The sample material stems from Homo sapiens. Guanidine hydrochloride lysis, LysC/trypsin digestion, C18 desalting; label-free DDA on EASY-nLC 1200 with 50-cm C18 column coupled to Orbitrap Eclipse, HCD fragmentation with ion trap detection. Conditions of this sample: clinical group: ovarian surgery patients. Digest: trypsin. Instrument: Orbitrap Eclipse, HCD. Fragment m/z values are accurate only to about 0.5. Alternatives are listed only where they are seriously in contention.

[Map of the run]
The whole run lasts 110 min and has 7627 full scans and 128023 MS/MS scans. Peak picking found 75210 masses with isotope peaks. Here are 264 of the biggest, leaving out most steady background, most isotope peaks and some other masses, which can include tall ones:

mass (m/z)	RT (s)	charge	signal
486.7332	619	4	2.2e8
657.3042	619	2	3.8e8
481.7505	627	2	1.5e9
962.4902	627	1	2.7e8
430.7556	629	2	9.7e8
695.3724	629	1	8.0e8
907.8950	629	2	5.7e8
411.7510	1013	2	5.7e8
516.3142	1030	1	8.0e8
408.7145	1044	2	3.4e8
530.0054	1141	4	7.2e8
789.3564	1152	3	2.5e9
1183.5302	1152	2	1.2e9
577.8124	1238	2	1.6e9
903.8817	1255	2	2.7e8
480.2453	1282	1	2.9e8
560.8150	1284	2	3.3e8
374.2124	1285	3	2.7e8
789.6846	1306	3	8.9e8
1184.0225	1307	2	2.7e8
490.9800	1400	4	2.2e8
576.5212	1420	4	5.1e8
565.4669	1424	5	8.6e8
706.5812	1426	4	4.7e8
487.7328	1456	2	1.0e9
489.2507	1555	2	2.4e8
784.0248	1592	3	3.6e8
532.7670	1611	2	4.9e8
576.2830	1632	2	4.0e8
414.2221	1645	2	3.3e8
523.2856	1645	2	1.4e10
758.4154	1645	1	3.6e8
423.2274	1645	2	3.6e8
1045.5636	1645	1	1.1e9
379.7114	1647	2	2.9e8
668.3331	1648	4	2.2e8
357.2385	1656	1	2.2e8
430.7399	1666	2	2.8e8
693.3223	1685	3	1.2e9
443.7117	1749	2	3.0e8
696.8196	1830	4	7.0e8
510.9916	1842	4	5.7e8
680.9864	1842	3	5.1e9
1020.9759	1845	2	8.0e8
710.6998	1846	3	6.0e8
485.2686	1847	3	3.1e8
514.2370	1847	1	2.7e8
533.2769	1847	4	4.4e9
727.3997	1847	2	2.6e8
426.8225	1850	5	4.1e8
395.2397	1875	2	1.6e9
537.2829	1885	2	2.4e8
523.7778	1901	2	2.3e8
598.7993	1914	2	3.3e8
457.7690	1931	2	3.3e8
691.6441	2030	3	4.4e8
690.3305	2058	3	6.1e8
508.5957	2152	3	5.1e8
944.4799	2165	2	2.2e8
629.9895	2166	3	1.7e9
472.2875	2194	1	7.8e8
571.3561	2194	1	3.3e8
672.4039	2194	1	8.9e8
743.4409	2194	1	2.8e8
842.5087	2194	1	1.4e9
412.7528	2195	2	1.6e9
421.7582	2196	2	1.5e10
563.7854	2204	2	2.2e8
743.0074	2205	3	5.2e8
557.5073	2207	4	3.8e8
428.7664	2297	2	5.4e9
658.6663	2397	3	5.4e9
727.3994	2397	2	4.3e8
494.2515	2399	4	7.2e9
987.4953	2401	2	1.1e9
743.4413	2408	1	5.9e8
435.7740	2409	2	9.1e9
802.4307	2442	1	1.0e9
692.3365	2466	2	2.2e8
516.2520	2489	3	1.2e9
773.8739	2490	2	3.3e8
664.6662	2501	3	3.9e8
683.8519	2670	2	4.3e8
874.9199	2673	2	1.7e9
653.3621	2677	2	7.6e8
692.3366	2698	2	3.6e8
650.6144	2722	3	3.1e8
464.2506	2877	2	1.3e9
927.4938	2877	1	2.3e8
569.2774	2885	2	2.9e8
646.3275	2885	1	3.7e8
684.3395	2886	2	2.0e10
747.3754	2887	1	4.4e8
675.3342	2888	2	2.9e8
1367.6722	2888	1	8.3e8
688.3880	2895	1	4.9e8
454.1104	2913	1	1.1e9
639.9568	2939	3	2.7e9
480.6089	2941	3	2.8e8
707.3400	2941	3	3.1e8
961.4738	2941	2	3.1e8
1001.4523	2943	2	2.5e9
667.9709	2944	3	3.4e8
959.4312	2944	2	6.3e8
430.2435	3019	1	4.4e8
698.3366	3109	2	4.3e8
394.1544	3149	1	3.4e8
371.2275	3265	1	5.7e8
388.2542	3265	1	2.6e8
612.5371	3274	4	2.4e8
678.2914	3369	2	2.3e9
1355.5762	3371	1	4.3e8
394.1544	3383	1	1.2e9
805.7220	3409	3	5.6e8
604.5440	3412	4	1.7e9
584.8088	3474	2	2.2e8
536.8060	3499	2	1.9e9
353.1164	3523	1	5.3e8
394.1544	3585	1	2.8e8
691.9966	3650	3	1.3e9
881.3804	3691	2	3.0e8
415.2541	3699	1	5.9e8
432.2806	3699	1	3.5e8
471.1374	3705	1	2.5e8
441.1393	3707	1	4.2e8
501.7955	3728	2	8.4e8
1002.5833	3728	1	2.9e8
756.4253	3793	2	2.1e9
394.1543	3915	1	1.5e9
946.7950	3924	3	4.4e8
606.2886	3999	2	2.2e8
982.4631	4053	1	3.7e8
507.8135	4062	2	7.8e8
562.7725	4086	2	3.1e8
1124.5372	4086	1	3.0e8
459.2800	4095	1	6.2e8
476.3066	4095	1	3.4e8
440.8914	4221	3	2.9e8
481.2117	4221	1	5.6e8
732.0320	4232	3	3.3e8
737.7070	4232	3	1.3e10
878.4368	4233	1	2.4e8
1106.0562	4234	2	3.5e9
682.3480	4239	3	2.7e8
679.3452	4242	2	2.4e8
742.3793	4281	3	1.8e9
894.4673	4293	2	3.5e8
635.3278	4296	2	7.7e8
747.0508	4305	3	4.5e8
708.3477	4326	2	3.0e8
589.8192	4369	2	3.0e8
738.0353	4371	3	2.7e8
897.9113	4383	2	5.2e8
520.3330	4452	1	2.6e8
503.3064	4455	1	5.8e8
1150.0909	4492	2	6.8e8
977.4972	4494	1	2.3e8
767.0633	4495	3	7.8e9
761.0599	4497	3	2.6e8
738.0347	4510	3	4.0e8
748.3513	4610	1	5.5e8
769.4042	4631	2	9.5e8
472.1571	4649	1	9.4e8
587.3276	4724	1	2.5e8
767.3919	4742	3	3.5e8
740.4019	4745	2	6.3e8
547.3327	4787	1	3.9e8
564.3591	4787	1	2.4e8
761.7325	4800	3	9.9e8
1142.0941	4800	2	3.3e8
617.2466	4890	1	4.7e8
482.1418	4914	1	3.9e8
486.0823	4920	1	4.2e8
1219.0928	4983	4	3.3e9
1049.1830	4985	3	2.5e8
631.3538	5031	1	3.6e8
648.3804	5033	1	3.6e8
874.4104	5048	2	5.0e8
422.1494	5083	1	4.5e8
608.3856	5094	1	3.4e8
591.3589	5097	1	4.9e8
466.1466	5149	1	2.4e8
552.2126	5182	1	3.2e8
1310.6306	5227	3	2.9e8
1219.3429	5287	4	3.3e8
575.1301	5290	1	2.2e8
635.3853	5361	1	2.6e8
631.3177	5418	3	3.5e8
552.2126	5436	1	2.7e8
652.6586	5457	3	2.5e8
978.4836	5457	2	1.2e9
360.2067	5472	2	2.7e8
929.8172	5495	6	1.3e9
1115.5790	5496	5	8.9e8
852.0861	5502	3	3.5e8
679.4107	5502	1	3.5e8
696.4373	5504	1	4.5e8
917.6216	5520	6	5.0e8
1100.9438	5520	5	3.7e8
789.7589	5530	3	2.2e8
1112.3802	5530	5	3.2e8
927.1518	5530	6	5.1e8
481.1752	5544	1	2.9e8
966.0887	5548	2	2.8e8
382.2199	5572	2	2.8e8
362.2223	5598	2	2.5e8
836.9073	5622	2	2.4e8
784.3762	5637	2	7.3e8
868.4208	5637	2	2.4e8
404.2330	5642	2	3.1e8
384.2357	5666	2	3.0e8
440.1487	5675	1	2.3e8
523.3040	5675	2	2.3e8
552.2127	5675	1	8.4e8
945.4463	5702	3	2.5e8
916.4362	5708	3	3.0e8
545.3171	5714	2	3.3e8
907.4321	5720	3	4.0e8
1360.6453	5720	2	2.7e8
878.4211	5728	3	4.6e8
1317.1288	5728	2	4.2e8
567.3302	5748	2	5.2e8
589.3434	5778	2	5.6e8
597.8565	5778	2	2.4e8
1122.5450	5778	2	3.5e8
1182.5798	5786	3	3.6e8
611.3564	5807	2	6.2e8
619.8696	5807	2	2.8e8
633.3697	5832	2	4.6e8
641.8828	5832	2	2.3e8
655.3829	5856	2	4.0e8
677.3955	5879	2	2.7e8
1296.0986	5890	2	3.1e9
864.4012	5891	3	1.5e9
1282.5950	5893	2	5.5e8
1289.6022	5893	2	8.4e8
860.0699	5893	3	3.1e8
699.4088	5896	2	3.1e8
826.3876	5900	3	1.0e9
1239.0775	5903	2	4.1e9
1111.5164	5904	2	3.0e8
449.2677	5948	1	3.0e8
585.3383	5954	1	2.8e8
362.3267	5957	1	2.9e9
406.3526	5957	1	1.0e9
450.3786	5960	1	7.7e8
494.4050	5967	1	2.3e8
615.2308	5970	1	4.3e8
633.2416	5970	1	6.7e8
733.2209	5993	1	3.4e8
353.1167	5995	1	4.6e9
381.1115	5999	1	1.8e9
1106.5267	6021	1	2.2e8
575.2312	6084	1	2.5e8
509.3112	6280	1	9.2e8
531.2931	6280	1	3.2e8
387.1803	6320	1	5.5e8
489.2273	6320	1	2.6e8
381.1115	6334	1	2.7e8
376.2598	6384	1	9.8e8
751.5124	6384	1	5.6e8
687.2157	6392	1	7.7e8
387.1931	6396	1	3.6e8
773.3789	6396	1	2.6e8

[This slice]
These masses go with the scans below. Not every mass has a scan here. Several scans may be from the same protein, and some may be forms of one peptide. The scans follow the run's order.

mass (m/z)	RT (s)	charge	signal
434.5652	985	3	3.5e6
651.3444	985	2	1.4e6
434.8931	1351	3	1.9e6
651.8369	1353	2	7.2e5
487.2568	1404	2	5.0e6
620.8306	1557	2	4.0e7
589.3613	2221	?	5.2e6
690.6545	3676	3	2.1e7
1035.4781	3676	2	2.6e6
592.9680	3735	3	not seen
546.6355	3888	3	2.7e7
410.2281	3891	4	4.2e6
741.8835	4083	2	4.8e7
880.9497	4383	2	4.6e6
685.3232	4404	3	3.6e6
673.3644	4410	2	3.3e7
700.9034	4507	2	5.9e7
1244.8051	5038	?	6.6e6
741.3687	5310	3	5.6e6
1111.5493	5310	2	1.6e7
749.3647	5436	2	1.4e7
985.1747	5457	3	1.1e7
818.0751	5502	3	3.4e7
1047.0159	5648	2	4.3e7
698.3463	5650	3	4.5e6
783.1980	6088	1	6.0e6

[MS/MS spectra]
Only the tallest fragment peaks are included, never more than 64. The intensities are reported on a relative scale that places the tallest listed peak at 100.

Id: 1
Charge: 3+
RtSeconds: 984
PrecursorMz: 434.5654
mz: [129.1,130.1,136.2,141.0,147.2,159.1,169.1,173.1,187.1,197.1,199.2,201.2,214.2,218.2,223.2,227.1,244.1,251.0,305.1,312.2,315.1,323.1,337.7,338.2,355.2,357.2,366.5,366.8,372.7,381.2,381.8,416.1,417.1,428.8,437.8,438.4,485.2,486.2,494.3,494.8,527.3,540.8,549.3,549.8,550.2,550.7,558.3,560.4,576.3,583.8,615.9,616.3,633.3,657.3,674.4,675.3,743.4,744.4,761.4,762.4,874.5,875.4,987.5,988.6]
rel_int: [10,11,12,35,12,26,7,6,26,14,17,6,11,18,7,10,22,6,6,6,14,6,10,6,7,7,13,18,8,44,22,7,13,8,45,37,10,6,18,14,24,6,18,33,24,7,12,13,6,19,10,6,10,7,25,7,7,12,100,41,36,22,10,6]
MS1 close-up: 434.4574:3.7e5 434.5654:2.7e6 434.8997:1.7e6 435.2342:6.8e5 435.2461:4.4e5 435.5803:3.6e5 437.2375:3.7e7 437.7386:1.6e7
Match: ADQLLSNGREAK
P(correct): 99%
Interpreted peaks: 129.1 -> y1-H2O, 130.1 -> y1-NH3, 147.2 -> y1, 159.1 -> a2, 169.1 -> b2-H2O, 187.1 -> b2, 201.2 -> y2-NH3, 218.2 -> y2, 315.1 -> b3, 337.7 -> y6++, 381.2 -> y7++, 437.8 -> y8++, 494.3 -> y9++, 558.3 -> y10++, 560.4 -> y5, 615.9 -> y11++, 657.3 -> y6-NH3, 674.4 -> y6, 675.3 -> y6 isotope, 743.4 -> y7-H2O, 744.4 -> y7-NH3, 761.4 -> y7, 762.4 -> y7 isotope, 874.5 -> y8, 875.4 -> y8 isotope, 987.5 -> y9, 988.6 -> y9 isotope

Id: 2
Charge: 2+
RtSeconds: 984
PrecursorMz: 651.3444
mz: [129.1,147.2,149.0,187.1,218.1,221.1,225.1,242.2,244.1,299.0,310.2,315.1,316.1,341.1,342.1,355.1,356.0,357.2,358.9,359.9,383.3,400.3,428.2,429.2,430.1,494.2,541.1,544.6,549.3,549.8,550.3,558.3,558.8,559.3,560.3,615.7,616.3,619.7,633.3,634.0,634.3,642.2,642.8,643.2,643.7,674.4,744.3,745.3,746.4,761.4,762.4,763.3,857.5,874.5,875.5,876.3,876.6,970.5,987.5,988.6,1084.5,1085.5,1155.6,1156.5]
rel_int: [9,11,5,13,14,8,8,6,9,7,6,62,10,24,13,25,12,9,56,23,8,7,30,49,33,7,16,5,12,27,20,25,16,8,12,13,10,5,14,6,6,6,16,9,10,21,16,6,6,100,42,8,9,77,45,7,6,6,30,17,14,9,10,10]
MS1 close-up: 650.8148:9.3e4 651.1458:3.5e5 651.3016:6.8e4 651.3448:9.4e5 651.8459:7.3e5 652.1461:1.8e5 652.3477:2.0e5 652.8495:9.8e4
The same neutral mass as scan 1, in a different charge state and at about the same time. Recurring here: that scan's y5, y6, y7, y8, y9, y9++, y10++ and y11++.
Match: ADQLLSNGREAK
P(correct): 99%
Interpreted peaks: 129.1 -> y1-H2O, 147.2 -> y1, 187.1 -> b2, 218.1 -> y2, 315.1 -> b3, 400.3 -> a4, 428.2 -> b4, 494.2 -> y9++, 558.3 -> y10++, 560.3 -> y5, 615.7 -> y11++, 642.2 -> precursor-H2O++, 674.4 -> y6, 744.3 -> y7-NH3, 745.3 -> y7-NH3 isotope, 761.4 -> y7, 762.4 -> y7 isotope, 874.5 -> y8, 875.5 -> y8 isotope, 970.5 -> y9-NH3, 987.5 -> y9, 988.6 -> y9 isotope, 1084.5 -> b10, 1085.5 -> b10 isotope, 1155.6 -> b11

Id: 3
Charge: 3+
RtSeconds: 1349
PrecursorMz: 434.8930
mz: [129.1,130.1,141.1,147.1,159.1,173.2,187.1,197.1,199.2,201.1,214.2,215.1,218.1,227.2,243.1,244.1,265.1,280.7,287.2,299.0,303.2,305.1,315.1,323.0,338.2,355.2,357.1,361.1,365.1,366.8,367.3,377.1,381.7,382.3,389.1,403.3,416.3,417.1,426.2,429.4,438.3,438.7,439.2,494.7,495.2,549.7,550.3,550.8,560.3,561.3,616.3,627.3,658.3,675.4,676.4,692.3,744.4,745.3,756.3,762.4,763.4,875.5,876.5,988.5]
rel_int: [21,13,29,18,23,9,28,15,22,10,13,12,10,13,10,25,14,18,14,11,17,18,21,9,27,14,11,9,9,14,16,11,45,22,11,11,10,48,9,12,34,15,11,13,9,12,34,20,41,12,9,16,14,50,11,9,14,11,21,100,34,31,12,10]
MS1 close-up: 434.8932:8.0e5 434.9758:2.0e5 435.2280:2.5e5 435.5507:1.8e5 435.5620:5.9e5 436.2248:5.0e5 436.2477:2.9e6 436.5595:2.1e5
Compared with scan 1, the neutral mass is about 0.98 Da heavier. The peaks in common include that scan's b2, b3, y1, y2, y5, y8++, y9++ and y11++.
Match: ADQLLSN[Deamidated]GREAK
P(correct): 99%
Interpreted peaks: 129.1 -> y1-H2O, 147.1 -> y1, 159.1 -> a2, 187.1 -> b2, 201.1 -> y2-NH3, 218.1 -> y2, 280.7 -> y5++, 287.2 -> a3, 315.1 -> b3, 338.2 -> y6++, 381.7 -> y7++, 438.3 -> y8++, 494.7 -> y9++, 560.3 -> y5, 561.3 -> y5 isotope, 616.3 -> y11++, 675.4 -> y6, 676.4 -> y6 isotope, 762.4 -> y7, 763.4 -> y7 isotope, 875.5 -> y8, 876.5 -> y8 isotope, 988.5 -> y9

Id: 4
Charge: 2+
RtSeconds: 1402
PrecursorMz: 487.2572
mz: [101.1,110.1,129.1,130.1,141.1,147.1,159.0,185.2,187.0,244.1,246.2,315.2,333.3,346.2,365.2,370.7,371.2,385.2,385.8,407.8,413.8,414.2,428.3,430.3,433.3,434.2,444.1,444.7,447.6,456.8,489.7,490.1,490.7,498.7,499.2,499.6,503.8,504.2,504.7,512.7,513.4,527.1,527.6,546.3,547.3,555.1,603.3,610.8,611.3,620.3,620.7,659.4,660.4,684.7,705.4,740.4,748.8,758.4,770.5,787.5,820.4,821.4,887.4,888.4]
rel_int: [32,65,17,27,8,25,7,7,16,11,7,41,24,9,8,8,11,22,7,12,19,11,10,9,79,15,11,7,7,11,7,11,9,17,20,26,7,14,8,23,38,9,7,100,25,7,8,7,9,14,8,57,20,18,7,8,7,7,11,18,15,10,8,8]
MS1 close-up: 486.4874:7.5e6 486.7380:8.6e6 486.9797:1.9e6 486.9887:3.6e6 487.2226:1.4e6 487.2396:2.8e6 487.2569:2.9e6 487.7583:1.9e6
Relative to scan 2, the neutral mass is about 328.17 Da lighter. Shared peaks include that scan's b2, b3 and b4. Shifted by that mass: scan 2's y6 to 346.2 (y3 here), y7 to 433.3 (y4 here), y8 to 546.3 (y5 here), y9 to 659.4 (y6 here).
Match: ADQLLSNGR
P(correct): 99%
Interpreted peaks: 159.0 -> a2, 187.0 -> b2, 315.2 -> b3, 346.2 -> y3, 428.3 -> b4, 433.3 -> y4, 434.2 -> y4 isotope, 513.4 -> a5, 546.3 -> y5, 547.3 -> y5 isotope, 611.3 -> b6-NH3, 659.4 -> y6, 660.4 -> y6 isotope, 770.5 -> y7-NH3, 787.5 -> y7

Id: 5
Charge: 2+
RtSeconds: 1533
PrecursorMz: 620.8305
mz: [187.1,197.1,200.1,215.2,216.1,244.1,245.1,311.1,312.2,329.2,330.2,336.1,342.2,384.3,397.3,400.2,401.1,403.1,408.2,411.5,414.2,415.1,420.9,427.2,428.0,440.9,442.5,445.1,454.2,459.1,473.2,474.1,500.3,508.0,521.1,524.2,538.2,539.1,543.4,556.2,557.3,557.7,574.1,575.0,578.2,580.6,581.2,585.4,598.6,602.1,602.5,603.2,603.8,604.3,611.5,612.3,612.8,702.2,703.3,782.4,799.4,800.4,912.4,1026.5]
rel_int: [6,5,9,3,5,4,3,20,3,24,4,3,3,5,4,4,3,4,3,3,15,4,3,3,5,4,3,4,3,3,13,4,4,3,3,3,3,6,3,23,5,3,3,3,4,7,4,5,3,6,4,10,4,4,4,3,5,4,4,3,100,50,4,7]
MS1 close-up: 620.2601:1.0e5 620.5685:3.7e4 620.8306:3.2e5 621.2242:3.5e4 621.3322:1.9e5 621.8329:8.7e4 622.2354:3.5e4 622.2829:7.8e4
Match: LTNIPSDQQPK
P(correct): 99%
Interpreted peaks: 187.1 -> a2, 197.1 -> b2-H2O, 215.2 -> b2, 244.1 -> y2, 311.1 -> b3-H2O, 329.2 -> b3, 414.2 -> a4, 500.3 -> y4, 702.2 -> y6, 782.4 -> y7-NH3, 799.4 -> y7, 800.4 -> y7 isotope, 1026.5 -> y9

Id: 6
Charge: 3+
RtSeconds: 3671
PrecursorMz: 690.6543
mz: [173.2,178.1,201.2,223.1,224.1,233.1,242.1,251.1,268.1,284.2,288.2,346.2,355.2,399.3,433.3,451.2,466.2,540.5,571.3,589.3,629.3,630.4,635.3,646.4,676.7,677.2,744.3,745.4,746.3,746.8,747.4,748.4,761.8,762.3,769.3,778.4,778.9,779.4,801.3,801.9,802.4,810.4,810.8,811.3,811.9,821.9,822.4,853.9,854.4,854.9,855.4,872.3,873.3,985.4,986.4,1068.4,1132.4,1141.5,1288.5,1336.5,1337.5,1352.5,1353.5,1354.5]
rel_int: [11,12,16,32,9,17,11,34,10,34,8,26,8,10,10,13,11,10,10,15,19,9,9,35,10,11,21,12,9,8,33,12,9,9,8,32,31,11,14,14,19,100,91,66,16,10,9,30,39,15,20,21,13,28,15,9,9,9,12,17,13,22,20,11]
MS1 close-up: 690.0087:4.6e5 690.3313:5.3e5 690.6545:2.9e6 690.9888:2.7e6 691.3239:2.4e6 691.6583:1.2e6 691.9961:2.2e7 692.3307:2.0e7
Match: YSLSPGIGYM[Oxidation]IQDTEDHK
P(correct): 99%
Interpreted peaks: 223.1 -> a2, 233.1 -> b2-H2O, 251.1 -> b2, 284.2 -> y2, 346.2 -> b3-H2O, 399.3 -> y3, 451.2 -> b4, 629.3 -> y5, 630.4 -> y5 isotope, 676.7 -> y11++, 744.3 -> y6, 745.4 -> y6 isotope, 747.4 -> a8, 761.8 -> y13++, 810.4 -> y14++, 854.4 -> y15++, 872.3 -> y7, 873.3 -> y7 isotope, 985.4 -> y8, 986.4 -> y8 isotope, 1132.4 -> y9, 1352.5 -> y11, 1353.5 -> y11 isotope

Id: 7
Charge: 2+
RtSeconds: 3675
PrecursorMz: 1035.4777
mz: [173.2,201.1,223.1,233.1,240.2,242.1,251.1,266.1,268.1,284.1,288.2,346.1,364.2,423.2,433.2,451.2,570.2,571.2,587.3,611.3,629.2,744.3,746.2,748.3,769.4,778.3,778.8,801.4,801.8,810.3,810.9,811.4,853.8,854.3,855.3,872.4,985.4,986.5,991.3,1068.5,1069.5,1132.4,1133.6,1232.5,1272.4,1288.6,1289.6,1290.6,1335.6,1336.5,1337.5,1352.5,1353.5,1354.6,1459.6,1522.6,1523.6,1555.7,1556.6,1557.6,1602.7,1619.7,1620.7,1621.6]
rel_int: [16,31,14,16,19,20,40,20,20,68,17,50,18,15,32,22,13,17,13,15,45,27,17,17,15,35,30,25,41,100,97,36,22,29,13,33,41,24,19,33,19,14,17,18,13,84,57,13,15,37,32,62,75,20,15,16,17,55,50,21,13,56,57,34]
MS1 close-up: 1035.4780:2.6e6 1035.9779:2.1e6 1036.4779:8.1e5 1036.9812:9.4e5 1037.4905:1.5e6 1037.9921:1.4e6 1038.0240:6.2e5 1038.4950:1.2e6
The same neutral mass as scan 6, at another charge and at about the same time. The peaks in common include that scan's y2, y5, y6, y7, y8, y9, y11 and y14++.
Match: YSLSPGIGYM[Oxidation]IQDTEDHK
P(correct): 99%
Interpreted peaks: 223.1 -> a2, 233.1 -> b2-H2O, 251.1 -> b2, 266.1 -> y2-H2O, 284.1 -> y2, 346.1 -> b3-H2O, 364.2 -> b3, 423.2 -> a4, 433.2 -> b4-H2O, 451.2 -> b4, 587.3 -> b6-H2O, 611.3 -> y5-H2O, 629.2 -> y5, 744.3 -> y6, 801.4 -> y14-H2O++, 810.3 -> y14++, 853.8 -> y15++, 872.4 -> y7, 985.4 -> y8, 986.5 -> y8 isotope, 1132.4 -> y9, 1352.5 -> y11, 1522.6 -> y13, 1523.6 -> y13 isotope, 1602.7 -> y14-NH3, 1619.7 -> y14, 1620.7 -> y14 isotope

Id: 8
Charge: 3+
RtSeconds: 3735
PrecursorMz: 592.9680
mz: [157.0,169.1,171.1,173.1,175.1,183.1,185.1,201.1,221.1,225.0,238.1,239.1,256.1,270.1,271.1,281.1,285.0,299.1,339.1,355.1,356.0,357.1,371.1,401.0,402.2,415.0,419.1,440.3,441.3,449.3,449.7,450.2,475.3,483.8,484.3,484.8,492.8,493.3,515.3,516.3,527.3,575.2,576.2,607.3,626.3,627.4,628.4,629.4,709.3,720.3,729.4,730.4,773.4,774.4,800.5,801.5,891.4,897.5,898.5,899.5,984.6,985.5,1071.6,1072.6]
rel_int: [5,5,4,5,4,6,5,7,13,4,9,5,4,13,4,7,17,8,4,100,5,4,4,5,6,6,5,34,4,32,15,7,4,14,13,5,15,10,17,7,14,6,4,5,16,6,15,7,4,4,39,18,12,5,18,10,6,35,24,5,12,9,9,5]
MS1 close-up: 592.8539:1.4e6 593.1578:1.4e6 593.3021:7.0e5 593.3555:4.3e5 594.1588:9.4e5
Match: VASM[Oxidation]DSIGNLM[Oxidation]VSPPVK
P(correct): 90%
Interpreted peaks: 171.1 -> b2, 440.3 -> y4, 441.3 -> y4 isotope, 527.3 -> y5, 607.3 -> b6, 626.3 -> y6, 627.4 -> y6 isotope, 720.3 -> b7, 773.4 -> y7, 774.4 -> y7 isotope, 891.4 -> b9

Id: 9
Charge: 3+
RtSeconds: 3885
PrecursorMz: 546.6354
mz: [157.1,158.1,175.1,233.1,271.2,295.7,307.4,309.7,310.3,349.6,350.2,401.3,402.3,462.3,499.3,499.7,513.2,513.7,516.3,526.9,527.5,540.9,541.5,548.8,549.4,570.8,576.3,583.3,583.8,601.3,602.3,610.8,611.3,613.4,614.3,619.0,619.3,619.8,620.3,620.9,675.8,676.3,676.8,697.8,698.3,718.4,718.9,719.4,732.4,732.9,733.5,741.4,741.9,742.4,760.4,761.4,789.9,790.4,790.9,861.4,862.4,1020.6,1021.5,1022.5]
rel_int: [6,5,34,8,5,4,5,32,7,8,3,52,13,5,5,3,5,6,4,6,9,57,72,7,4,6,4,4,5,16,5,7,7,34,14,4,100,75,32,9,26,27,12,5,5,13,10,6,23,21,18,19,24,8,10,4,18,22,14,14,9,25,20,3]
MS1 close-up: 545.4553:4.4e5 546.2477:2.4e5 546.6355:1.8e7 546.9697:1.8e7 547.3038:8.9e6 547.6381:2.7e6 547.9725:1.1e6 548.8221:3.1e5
Match: RSFARPYFPDLLR
P(correct): 99%
Interpreted peaks: 157.1 -> y1-H2O, 175.1 -> y1, 271.2 -> y2-NH3, 307.4 -> y5++, 309.7 -> b5++, 401.3 -> y3, 402.3 -> y3 isotope, 499.3 -> y4-NH3, 513.2 -> b8++, 516.3 -> y4, 540.9 -> precursor-H2O+++, 601.3 -> b5-NH3, 602.3 -> b5-NH3 isotope, 613.4 -> y5, 614.3 -> y5 isotope, 619.3 -> b10++, 676.3 -> b11++, 697.8 -> y11++, 732.4 -> b12++ or y12-H2O++, 741.4 -> y12++, 760.4 -> y6, 761.4 -> y6 isotope, 1020.6 -> y8, 1021.5 -> y8 isotope

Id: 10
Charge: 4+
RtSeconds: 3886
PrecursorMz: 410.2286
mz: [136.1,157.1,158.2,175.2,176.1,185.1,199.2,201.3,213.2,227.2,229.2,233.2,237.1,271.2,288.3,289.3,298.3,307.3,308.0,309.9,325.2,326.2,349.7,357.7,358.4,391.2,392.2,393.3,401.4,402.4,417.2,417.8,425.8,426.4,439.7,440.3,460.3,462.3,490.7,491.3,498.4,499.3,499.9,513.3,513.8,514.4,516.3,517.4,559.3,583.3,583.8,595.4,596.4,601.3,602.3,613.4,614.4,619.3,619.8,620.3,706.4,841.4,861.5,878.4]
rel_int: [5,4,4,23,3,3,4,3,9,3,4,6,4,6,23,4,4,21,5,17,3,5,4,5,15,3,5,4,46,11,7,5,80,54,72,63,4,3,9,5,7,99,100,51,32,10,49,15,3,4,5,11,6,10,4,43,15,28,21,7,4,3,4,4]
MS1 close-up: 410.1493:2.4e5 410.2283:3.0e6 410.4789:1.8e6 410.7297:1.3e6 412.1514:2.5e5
Same neutral mass as scan 9, in a different charge state and at about the same time. Recurring here: scan 9's b5++, b8++, b10++, y1, y3, y4, y5 and y5++.
Match: RSFARPYFPDLLR
P(correct): 99%
Interpreted peaks: 136.1 -> imm(Y), 157.1 -> y1-H2O, 158.2 -> y1-NH3, 175.2 -> y1, 227.2 -> b2-NH3, 271.2 -> y2-NH3, 288.3 -> y2, 307.3 -> y5++, 309.9 -> b5++, 358.4 -> b6++, 391.2 -> b3, 401.4 -> y3, 402.4 -> y3 isotope, 439.7 -> b7++, 498.4 -> y4-H2O, 513.3 -> b8++, 516.3 -> y4, 517.4 -> y4 isotope, 595.4 -> y5-H2O, 601.3 -> b5-NH3, 602.3 -> b5-NH3 isotope, 613.4 -> y5, 614.4 -> y5 isotope, 619.3 -> b10++, 861.5 -> b7-NH3, 878.4 -> b7

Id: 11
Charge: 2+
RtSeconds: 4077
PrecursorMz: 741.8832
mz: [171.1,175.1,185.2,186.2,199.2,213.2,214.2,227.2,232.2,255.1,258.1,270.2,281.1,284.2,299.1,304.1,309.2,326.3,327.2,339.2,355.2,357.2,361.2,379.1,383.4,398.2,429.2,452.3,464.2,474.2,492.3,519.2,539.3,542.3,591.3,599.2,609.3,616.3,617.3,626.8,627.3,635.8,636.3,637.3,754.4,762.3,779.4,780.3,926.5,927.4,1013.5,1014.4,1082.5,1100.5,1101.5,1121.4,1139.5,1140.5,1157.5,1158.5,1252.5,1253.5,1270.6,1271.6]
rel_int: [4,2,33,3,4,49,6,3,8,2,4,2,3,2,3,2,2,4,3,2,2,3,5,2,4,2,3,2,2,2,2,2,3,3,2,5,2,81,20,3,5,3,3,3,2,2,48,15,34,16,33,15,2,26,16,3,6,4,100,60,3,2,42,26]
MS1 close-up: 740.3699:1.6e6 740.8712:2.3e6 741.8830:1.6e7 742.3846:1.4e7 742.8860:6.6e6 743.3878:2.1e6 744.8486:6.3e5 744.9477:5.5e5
Match: VLIGSSFYPSAEGR
P(correct): 99%
Interpreted peaks: 175.1 -> y1, 185.2 -> a2, 213.2 -> b2, 232.2 -> y2, 309.2 -> b3-NH3, 326.3 -> b3, 361.2 -> y3, 383.4 -> b4, 452.3 -> b5-H2O, 519.2 -> y5, 539.3 -> b6-H2O, 599.2 -> y6-NH3, 616.3 -> y6, 617.3 -> y6 isotope, 635.8 -> y12++, 762.3 -> y7-NH3, 779.4 -> y7, 780.3 -> y7 isotope, 926.5 -> y8, 927.4 -> y8 isotope, 1013.5 -> y9, 1014.4 -> y9 isotope, 1082.5 -> y10-H2O, 1100.5 -> y10, 1101.5 -> y10 isotope, 1139.5 -> y11-H2O, 1157.5 -> y11, 1158.5 -> y11 isotope, 1252.5 -> y12-H2O, 1270.6 -> y12, 1271.6 -> y12 isotope

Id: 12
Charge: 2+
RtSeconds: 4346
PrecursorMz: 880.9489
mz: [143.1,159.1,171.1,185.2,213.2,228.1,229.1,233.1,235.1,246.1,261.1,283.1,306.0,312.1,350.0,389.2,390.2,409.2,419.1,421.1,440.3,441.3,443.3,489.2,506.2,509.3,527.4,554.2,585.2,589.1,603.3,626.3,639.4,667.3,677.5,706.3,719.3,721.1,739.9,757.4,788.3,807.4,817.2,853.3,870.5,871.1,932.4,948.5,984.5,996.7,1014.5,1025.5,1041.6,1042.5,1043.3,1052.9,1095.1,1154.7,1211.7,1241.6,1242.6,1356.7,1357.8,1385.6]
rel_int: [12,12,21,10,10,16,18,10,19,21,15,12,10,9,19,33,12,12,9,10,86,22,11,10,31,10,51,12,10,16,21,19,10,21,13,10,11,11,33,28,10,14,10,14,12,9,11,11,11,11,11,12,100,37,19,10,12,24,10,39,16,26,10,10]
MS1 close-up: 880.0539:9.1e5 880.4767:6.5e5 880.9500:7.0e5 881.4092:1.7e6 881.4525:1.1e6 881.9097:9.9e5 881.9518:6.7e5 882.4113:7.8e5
Against scan 8, the neutral mass is about 16.00 Da lighter. Recurring here: that scan's b2, y4, y5 and y6. Shifted by that mass: scan 8's y7 to 757.4.
Match: VASM[Oxidation]DSIGNLMVSPPVK
P(correct): 99%
Interpreted peaks: 143.1 -> a2, 171.1 -> b2, 228.1 -> y2-H2O, 229.1 -> y2-NH3, 246.1 -> y2, 440.3 -> y4, 441.3 -> y4 isotope, 509.3 -> y5-H2O, 527.4 -> y5, 589.1 -> b6-H2O, 626.3 -> y6, 757.4 -> y7, 870.5 -> y8, 984.5 -> y9, 1041.6 -> y10, 1042.5 -> y10 isotope, 1154.7 -> y11, 1241.6 -> y12, 1242.6 -> y12 isotope, 1356.7 -> y13, 1357.8 -> y13 isotope

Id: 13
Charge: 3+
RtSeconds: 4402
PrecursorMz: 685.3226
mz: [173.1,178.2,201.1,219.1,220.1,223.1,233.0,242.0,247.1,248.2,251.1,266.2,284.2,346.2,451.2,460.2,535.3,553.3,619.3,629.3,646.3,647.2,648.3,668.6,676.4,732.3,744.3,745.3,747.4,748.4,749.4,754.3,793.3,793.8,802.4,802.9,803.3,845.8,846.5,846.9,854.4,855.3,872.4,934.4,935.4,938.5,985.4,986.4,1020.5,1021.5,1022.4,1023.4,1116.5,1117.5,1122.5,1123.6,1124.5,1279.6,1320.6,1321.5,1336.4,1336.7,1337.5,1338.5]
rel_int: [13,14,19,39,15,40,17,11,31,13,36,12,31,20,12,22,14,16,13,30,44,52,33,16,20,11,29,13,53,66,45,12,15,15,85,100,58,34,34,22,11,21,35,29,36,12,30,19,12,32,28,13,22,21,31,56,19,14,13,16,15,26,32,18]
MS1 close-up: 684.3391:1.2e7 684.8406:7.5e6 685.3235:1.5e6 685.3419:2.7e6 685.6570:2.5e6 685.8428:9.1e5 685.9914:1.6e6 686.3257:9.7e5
Against scan 7, this peptide measures about 15.99 Da lighter. Shared peaks include that scan's b2, b4, y2, y5, y6, y7 and y8. Shifted by that mass, divided by the ion's charge: that scan's y9 to 1116.5, y11 to 1336.7, y15++ to 845.8.
Match: YSLSPGIGYMIQDTEDHK
P(correct): 99%
Interpreted peaks: 223.1 -> a2, 233.0 -> b2-H2O, 251.1 -> b2, 266.2 -> y2-H2O, 284.2 -> y2, 346.2 -> b3-H2O, 451.2 -> b4, 535.3 -> b10++ or y14+++, 629.3 -> y5, 668.6 -> y11++, 744.3 -> y6, 745.3 -> y6 isotope, 747.4 -> a8, 754.3 -> y13++, 793.3 -> y14-H2O++, 802.9 -> y14++, 845.8 -> y15++, 854.4 -> y7-H2O, 855.3 -> y7-NH3, 872.4 -> y7, 938.5 -> b9, 985.4 -> y8, 986.4 -> y8 isotope, 1116.5 -> y9, 1279.6 -> y10, 1336.7 -> y11

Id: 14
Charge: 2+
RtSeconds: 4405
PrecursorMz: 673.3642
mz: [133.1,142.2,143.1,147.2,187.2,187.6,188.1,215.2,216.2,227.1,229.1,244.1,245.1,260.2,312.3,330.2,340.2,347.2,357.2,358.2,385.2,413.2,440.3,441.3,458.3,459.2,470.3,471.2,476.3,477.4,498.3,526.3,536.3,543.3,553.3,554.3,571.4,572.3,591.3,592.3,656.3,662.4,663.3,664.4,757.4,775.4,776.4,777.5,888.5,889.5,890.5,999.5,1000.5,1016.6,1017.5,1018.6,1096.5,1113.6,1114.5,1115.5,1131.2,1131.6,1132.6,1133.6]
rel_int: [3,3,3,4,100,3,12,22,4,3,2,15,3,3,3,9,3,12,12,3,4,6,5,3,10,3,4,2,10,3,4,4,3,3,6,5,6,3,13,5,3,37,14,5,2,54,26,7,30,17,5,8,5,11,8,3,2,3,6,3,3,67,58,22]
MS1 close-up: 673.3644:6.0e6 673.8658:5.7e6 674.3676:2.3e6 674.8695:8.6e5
Match: TIDQLLADESLK
P(correct): 99%
Interpreted peaks: 147.2 -> y1, 187.2 -> a2, 215.2 -> b2, 260.2 -> y2, 312.3 -> b3-H2O, 330.2 -> b3, 347.2 -> y3, 440.3 -> b4-H2O, 458.3 -> b4, 476.3 -> y4, 477.4 -> y4 isotope, 543.3 -> a5, 553.3 -> b5-H2O, 571.4 -> b5, 572.3 -> b5 isotope, 591.3 -> y5, 592.3 -> y5 isotope, 662.4 -> y6, 663.3 -> y6 isotope, 757.4 -> y7-H2O, 775.4 -> y7, 776.4 -> y7 isotope, 888.5 -> y8, 889.5 -> y8 isotope, 999.5 -> b9, 1000.5 -> b9 isotope, 1016.6 -> y9, 1017.5 -> y9 isotope, 1113.6 -> y10-H2O, 1114.5 -> y10-NH3, 1115.5 -> y10-NH3 isotope, 1131.6 -> y10, 1132.6 -> y10 isotope

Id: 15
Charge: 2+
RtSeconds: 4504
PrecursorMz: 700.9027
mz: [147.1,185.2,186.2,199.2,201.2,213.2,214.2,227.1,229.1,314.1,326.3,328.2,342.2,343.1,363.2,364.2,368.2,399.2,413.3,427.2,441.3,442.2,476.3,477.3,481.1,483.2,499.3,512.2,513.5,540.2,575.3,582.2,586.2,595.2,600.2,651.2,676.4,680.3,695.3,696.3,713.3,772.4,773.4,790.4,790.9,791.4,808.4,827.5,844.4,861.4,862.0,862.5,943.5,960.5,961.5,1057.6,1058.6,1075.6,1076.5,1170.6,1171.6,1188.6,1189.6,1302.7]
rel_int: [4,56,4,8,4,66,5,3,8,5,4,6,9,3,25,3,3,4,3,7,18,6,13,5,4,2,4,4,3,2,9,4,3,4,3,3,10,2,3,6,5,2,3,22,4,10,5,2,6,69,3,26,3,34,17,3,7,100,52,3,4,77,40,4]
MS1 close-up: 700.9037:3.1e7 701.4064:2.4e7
Match: VLIDVANTVISEK
P(correct): 99%
Interpreted peaks: 147.1 -> y1, 185.2 -> a2, 213.2 -> b2, 326.3 -> b3, 363.2 -> y3, 364.2 -> y3 isotope, 413.3 -> a4, 441.3 -> b4, 442.2 -> b4 isotope, 476.3 -> y4, 477.3 -> y4 isotope, 540.2 -> b5, 575.3 -> y5, 676.4 -> y6, 772.4 -> y7-H2O, 773.4 -> y7-NH3, 790.4 -> y7, 808.4 -> b8-H2O, 844.4 -> y8-NH3, 861.4 -> y8, 943.5 -> y9-NH3, 960.5 -> y9, 961.5 -> y9 isotope, 1057.6 -> y10-H2O, 1058.6 -> y10-NH3, 1075.6 -> y10, 1076.5 -> y10 isotope, 1170.6 -> y11-H2O, 1171.6 -> y11-NH3, 1188.6 -> y11, 1189.6 -> y11 isotope

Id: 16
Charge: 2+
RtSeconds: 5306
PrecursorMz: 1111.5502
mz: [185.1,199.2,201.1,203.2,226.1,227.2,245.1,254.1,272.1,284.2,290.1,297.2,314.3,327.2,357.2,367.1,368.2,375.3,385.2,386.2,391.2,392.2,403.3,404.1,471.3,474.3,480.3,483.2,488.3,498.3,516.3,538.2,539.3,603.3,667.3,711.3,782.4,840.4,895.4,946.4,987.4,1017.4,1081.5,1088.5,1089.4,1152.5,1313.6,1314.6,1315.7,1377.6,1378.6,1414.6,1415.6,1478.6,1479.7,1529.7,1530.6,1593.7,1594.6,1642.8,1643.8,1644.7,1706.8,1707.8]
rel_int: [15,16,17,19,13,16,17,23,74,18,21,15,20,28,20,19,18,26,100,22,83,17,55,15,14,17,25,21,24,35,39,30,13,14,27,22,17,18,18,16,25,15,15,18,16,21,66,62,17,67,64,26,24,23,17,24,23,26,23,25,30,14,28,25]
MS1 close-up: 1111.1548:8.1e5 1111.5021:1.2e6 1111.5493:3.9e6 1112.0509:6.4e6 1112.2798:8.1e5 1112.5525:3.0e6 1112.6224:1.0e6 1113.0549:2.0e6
Match: TTSLILDTPQAADLDEFPM[Oxidation]K
P(correct): 99%
Interpreted peaks: 185.1 -> b2-H2O, 203.2 -> b2, 272.1 -> b3-H2O, 290.1 -> b3, 375.3 -> a4, 385.2 -> b4-H2O, 386.2 -> b4-H2O isotope, 391.2 -> y3, 392.2 -> y3 isotope, 403.3 -> b4, 404.1 -> b4 isotope, 488.3 -> a5, 498.3 -> b5-H2O, 516.3 -> b5, 538.2 -> y4, 539.3 -> y4 isotope, 667.3 -> y5, 782.4 -> y6, 895.4 -> y7, 1081.5 -> y9, 1152.5 -> y10, 1377.6 -> y12, 1378.6 -> y12 isotope, 1478.6 -> y13, 1479.7 -> y13 isotope, 1593.7 -> y14, 1594.6 -> y14 isotope, 1706.8 -> y15, 1707.8 -> y15 isotope

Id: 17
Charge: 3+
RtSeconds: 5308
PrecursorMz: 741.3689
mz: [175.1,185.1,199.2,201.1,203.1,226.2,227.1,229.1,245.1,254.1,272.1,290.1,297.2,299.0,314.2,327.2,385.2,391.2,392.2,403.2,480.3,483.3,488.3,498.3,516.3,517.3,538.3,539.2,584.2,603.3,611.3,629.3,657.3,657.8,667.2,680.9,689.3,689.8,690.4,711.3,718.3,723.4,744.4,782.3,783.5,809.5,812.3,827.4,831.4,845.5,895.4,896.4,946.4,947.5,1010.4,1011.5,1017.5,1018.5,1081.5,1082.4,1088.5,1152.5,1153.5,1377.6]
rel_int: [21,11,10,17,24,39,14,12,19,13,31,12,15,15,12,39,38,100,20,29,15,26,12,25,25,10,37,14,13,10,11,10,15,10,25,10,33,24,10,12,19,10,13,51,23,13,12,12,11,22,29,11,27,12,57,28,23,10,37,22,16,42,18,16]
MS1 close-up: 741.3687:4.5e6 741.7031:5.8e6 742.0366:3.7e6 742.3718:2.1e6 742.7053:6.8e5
Same neutral mass as scan 16, in a different charge state and at about the same time. Recurring here: scan 16's y3, y4, y5, y6, y7, y9, y10 and y12.
Match: TTSLILDTPQAADLDEFPM[Oxidation]K
P(correct): 99%
Interpreted peaks: 175.1 -> a2, 185.1 -> b2-H2O, 203.1 -> b2, 272.1 -> b3-H2O, 290.1 -> b3, 385.2 -> b4-H2O, 391.2 -> y3, 392.2 -> y3 isotope, 403.2 -> b4, 488.3 -> a5, 498.3 -> b5-H2O, 516.3 -> b5, 517.3 -> b5 isotope, 538.3 -> y4, 539.2 -> y4 isotope, 629.3 -> b6, 667.2 -> y5, 689.3 -> y12++, 744.4 -> b7, 782.3 -> y6, 783.5 -> y6 isotope, 827.4 -> b8-H2O, 845.5 -> b8, 895.4 -> y7, 896.4 -> y7 isotope, 1010.4 -> y8, 1011.5 -> y8 isotope, 1081.5 -> y9, 1082.4 -> y9 isotope, 1152.5 -> y10, 1153.5 -> y10 isotope, 1377.6 -> y12

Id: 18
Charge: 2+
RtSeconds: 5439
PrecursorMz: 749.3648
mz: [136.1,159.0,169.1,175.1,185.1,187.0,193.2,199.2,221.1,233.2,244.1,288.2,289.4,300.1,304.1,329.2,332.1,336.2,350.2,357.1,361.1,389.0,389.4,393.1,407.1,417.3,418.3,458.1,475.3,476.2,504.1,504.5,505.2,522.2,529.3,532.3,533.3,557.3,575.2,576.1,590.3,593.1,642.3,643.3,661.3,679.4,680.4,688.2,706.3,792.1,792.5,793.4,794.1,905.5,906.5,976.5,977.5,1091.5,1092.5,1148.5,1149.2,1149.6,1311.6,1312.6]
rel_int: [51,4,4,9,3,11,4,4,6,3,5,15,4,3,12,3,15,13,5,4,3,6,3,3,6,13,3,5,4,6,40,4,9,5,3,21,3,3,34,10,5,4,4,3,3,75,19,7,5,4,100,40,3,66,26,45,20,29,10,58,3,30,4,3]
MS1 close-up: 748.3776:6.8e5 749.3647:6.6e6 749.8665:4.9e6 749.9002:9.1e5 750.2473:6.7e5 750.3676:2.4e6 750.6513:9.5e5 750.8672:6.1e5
Match: EGYGDALLFDELR
P(correct): 99%
Interpreted peaks: 136.1 -> imm(Y), 159.0 -> a2, 169.1 -> b2-H2O, 175.1 -> y1, 187.0 -> b2, 288.2 -> y2, 332.1 -> b3-H2O, 350.2 -> b3, 389.0 -> b4-H2O, 407.1 -> b4, 417.3 -> y3, 418.3 -> y3 isotope, 504.1 -> b5-H2O, 522.2 -> b5, 532.3 -> y4, 533.3 -> y4 isotope, 575.2 -> b6-H2O or y10++, 661.3 -> y5-H2O, 679.4 -> y5, 680.4 -> y5 isotope, 688.2 -> b7-H2O, 706.3 -> b7, 792.5 -> y6, 793.4 -> y6 isotope, 905.5 -> y7, 906.5 -> y7 isotope, 976.5 -> y8, 977.5 -> y8 isotope, 1091.5 -> y9, 1092.5 -> y9 isotope, 1148.5 -> y10, 1311.6 -> y11, 1312.6 -> y11 isotope

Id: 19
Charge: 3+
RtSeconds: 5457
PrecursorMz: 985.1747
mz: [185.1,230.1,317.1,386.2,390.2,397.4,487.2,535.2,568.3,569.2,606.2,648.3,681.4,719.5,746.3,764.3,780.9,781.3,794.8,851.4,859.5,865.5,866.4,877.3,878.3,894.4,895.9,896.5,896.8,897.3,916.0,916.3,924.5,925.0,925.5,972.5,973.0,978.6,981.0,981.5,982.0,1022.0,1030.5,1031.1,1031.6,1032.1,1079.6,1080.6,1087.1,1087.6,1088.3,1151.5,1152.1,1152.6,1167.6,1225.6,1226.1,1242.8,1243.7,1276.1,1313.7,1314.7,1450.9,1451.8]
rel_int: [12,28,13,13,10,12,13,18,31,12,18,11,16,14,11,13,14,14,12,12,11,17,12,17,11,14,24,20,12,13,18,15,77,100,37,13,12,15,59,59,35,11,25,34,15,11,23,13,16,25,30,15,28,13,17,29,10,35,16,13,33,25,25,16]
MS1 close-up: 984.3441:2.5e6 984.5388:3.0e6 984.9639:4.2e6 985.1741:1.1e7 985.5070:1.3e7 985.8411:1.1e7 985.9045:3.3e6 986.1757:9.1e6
Match: DNSSTFELVLGPDQHAYTLALLGNHLK
P(correct): 99%
Interpreted peaks: 230.1 -> b2, 317.1 -> b3, 386.2 -> b4-H2O, 397.4 -> y3, 487.2 -> b5-H2O, 568.3 -> y5, 569.2 -> y5 isotope, 681.4 -> y6, 764.3 -> b7-NH3, 781.3 -> b7, 865.5 -> y8, 877.3 -> b8-NH3, 878.3 -> b8-NH3 isotope, 894.4 -> b8, 895.9 -> y16++, 924.5 -> y17++, 978.6 -> y9, 981.0 -> y18++, 1030.5 -> y19++, 1079.6 -> y10, 1087.1 -> y20++, 1152.1 -> y21++, 1225.6 -> y22++ or y11-NH3, 1242.8 -> y11, 1243.7 -> y11 isotope, 1276.1 -> y23++, 1313.7 -> y12, 1314.7 -> y12 isotope, 1450.9 -> y13, 1451.8 -> y13 isotope

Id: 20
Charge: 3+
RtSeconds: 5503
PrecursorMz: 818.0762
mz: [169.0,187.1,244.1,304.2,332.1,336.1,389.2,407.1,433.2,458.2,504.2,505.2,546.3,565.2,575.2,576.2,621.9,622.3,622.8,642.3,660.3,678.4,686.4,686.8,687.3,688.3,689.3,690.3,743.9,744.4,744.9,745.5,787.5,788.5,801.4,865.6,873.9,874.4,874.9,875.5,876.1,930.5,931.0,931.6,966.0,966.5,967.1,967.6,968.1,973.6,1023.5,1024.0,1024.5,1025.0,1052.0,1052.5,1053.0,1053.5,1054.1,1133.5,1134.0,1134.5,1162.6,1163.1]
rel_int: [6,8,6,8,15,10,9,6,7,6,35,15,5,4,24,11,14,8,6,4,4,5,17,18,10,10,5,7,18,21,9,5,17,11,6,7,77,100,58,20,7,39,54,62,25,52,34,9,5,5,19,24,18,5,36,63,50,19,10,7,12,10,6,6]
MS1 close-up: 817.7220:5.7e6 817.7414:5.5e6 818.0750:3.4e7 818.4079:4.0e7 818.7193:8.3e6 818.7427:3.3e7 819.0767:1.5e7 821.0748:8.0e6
Relative to scan 4, the neutral mass is about 1478.71 Da heavier. Recurring here: that scan's y4, y5 and y7.
Match: EGYGDALLFDELRADQLLSNGR
P(correct): 99%
Interpreted peaks: 169.0 -> b2-H2O, 187.1 -> b2, 332.1 -> b3-H2O, 389.2 -> b4-H2O, 407.1 -> b4, 433.2 -> y4, 458.2 -> y12+++, 504.2 -> b5-H2O, 505.2 -> b5-H2O isotope, 546.3 -> y5, 575.2 -> b6-H2O, 576.2 -> b6-H2O isotope, 621.9 -> y11++, 686.8 -> y12++, 743.9 -> y13++, 787.5 -> y7, 788.5 -> y7 isotope, 801.4 -> b8-H2O, 874.4 -> y15++, 931.0 -> y16++, 966.0 -> y17++, 966.5 -> b9, 973.6 -> y9, 1024.0 -> y18++, 1052.5 -> y19++, 1134.0 -> y20++

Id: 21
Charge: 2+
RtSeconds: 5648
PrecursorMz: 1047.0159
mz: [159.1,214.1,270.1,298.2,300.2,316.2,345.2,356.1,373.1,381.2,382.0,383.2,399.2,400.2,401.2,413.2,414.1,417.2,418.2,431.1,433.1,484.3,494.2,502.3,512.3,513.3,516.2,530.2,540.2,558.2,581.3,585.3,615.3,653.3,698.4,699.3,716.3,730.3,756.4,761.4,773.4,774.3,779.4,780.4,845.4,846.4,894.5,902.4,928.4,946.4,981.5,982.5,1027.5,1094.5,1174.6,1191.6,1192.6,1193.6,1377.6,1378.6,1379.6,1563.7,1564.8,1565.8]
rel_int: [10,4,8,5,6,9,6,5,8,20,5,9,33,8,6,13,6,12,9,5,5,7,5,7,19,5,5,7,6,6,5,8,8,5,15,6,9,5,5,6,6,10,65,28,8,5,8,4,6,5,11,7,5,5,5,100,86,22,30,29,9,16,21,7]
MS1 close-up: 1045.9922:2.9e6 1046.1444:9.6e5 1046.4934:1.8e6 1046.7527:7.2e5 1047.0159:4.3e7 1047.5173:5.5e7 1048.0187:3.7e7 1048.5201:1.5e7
Match: EDATIWWPLSDPTYATVK
P(correct): 99%
Interpreted peaks: 159.1 -> imm(W), 298.2 -> b3-H2O, 316.2 -> b3, 399.2 -> b4-H2O, 417.2 -> b4, 418.2 -> y4, 502.3 -> a5, 512.3 -> b5-H2O, 530.2 -> b5, 581.3 -> y5, 698.4 -> b6-H2O, 716.3 -> b6, 761.4 -> y7-H2O, 773.4 -> y13-H2O++, 779.4 -> y7, 780.4 -> y7 isotope, 894.5 -> y8, 902.4 -> b7, 981.5 -> y9, 1174.6 -> y11-NH3, 1191.6 -> y11, 1192.6 -> y11 isotope, 1377.6 -> y12, 1378.6 -> y12 isotope, 1563.7 -> y13

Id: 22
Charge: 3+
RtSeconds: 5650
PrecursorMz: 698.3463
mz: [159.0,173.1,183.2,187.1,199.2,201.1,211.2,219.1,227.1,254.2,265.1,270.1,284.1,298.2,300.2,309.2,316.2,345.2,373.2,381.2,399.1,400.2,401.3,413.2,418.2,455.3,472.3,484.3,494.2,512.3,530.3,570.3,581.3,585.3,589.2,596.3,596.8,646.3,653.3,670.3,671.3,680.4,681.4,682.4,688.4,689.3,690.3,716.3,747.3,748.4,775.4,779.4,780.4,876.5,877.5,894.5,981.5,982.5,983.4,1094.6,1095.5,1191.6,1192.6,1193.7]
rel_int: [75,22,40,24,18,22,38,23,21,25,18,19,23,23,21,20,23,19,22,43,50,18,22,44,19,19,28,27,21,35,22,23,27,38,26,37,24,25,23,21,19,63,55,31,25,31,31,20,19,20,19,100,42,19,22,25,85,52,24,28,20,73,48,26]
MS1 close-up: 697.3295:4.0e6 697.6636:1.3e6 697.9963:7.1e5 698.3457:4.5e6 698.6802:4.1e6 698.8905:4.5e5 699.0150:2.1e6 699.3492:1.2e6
Same neutral mass as scan 21, in a different charge state and at about the same time. Shared peaks include that scan's b5, b6, y4, y5, y7, y8, y9 and y11.
Match: EDATIWWPLSDPTYATVK
P(correct): 99%
Interpreted peaks: 159.0 -> imm(W), 227.1 -> b2-H2O, 298.2 -> b3-H2O, 316.2 -> b3, 399.1 -> b4-H2O, 401.3 -> y4-NH3, 418.2 -> y4, 530.3 -> b5, 581.3 -> y5, 596.3 -> y11++, 682.4 -> y6, 689.3 -> y12++, 716.3 -> b6, 779.4 -> y7, 780.4 -> y7 isotope, 894.5 -> y8, 981.5 -> y9, 1094.6 -> y10, 1095.5 -> y10 isotope, 1191.6 -> y11, 1192.6 -> y11 isotope

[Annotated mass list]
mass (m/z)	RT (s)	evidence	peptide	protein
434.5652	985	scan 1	ADQLLSNGREAK	PADI6
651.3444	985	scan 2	ADQLLSNGREAK	PADI6
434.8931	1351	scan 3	ADQLLSN[Deamidated]GREAK	PADI6
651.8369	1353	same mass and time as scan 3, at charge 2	ADQLLSN[Deamidated]GREAK	PADI6
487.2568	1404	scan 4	ADQLLSNGR	PADI6
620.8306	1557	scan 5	LTNIPSDQQPK	PADI6
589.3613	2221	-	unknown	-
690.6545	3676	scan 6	YSLSPGIGYM[Oxidation]IQDTEDHK	PADI6
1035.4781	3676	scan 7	YSLSPGIGYM[Oxidation]IQDTEDHK	PADI6
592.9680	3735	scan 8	VASM[Oxidation]DSIGNLM[Oxidation]VSPPVK	PADI6
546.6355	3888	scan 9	RSFARPYFPDLLR	PADI6
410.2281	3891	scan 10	RSFARPYFPDLLR	PADI6
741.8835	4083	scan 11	VLIGSSFYPSAEGR	PADI6
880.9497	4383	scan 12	VASM[Oxidation]DSIGNLMVSPPVK	PADI6
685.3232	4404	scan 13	YSLSPGIGYMIQDTEDHK	PADI6
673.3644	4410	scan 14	TIDQLLADESLK	PADI6
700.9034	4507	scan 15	VLIDVANTVISEK	PADI6
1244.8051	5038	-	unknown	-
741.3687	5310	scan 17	TTSLILDTPQAADLDEFPM[Oxidation]K	PADI6
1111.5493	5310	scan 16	TTSLILDTPQAADLDEFPM[Oxidation]K	PADI6
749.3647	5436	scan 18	EGYGDALLFDELR	PADI6
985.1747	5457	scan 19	DNSSTFELVLGPDQHAYTLALLGNHLK	PADI6
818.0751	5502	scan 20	EGYGDALLFDELRADQLLSNGR	PADI6
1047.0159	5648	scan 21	EDATIWWPLSDPTYATVK	PADI6
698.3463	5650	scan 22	EDATIWWPLSDPTYATVK	PADI6
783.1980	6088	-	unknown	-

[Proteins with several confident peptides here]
- Scans 1, 2, 3, 4, 5, 6, 7, 8, 9, 10, 11, 12, 13, 14, 15, 16, 17, 18, 19, 20, 21 and 22: 14 peptides of Inactive protein-arginine deiminase type-6 (PADI6, Q6TGC4). These scans cover residues 56-86, 228-254, 372-426, 437-450, 520-556 and 596-619 of its 694 residues.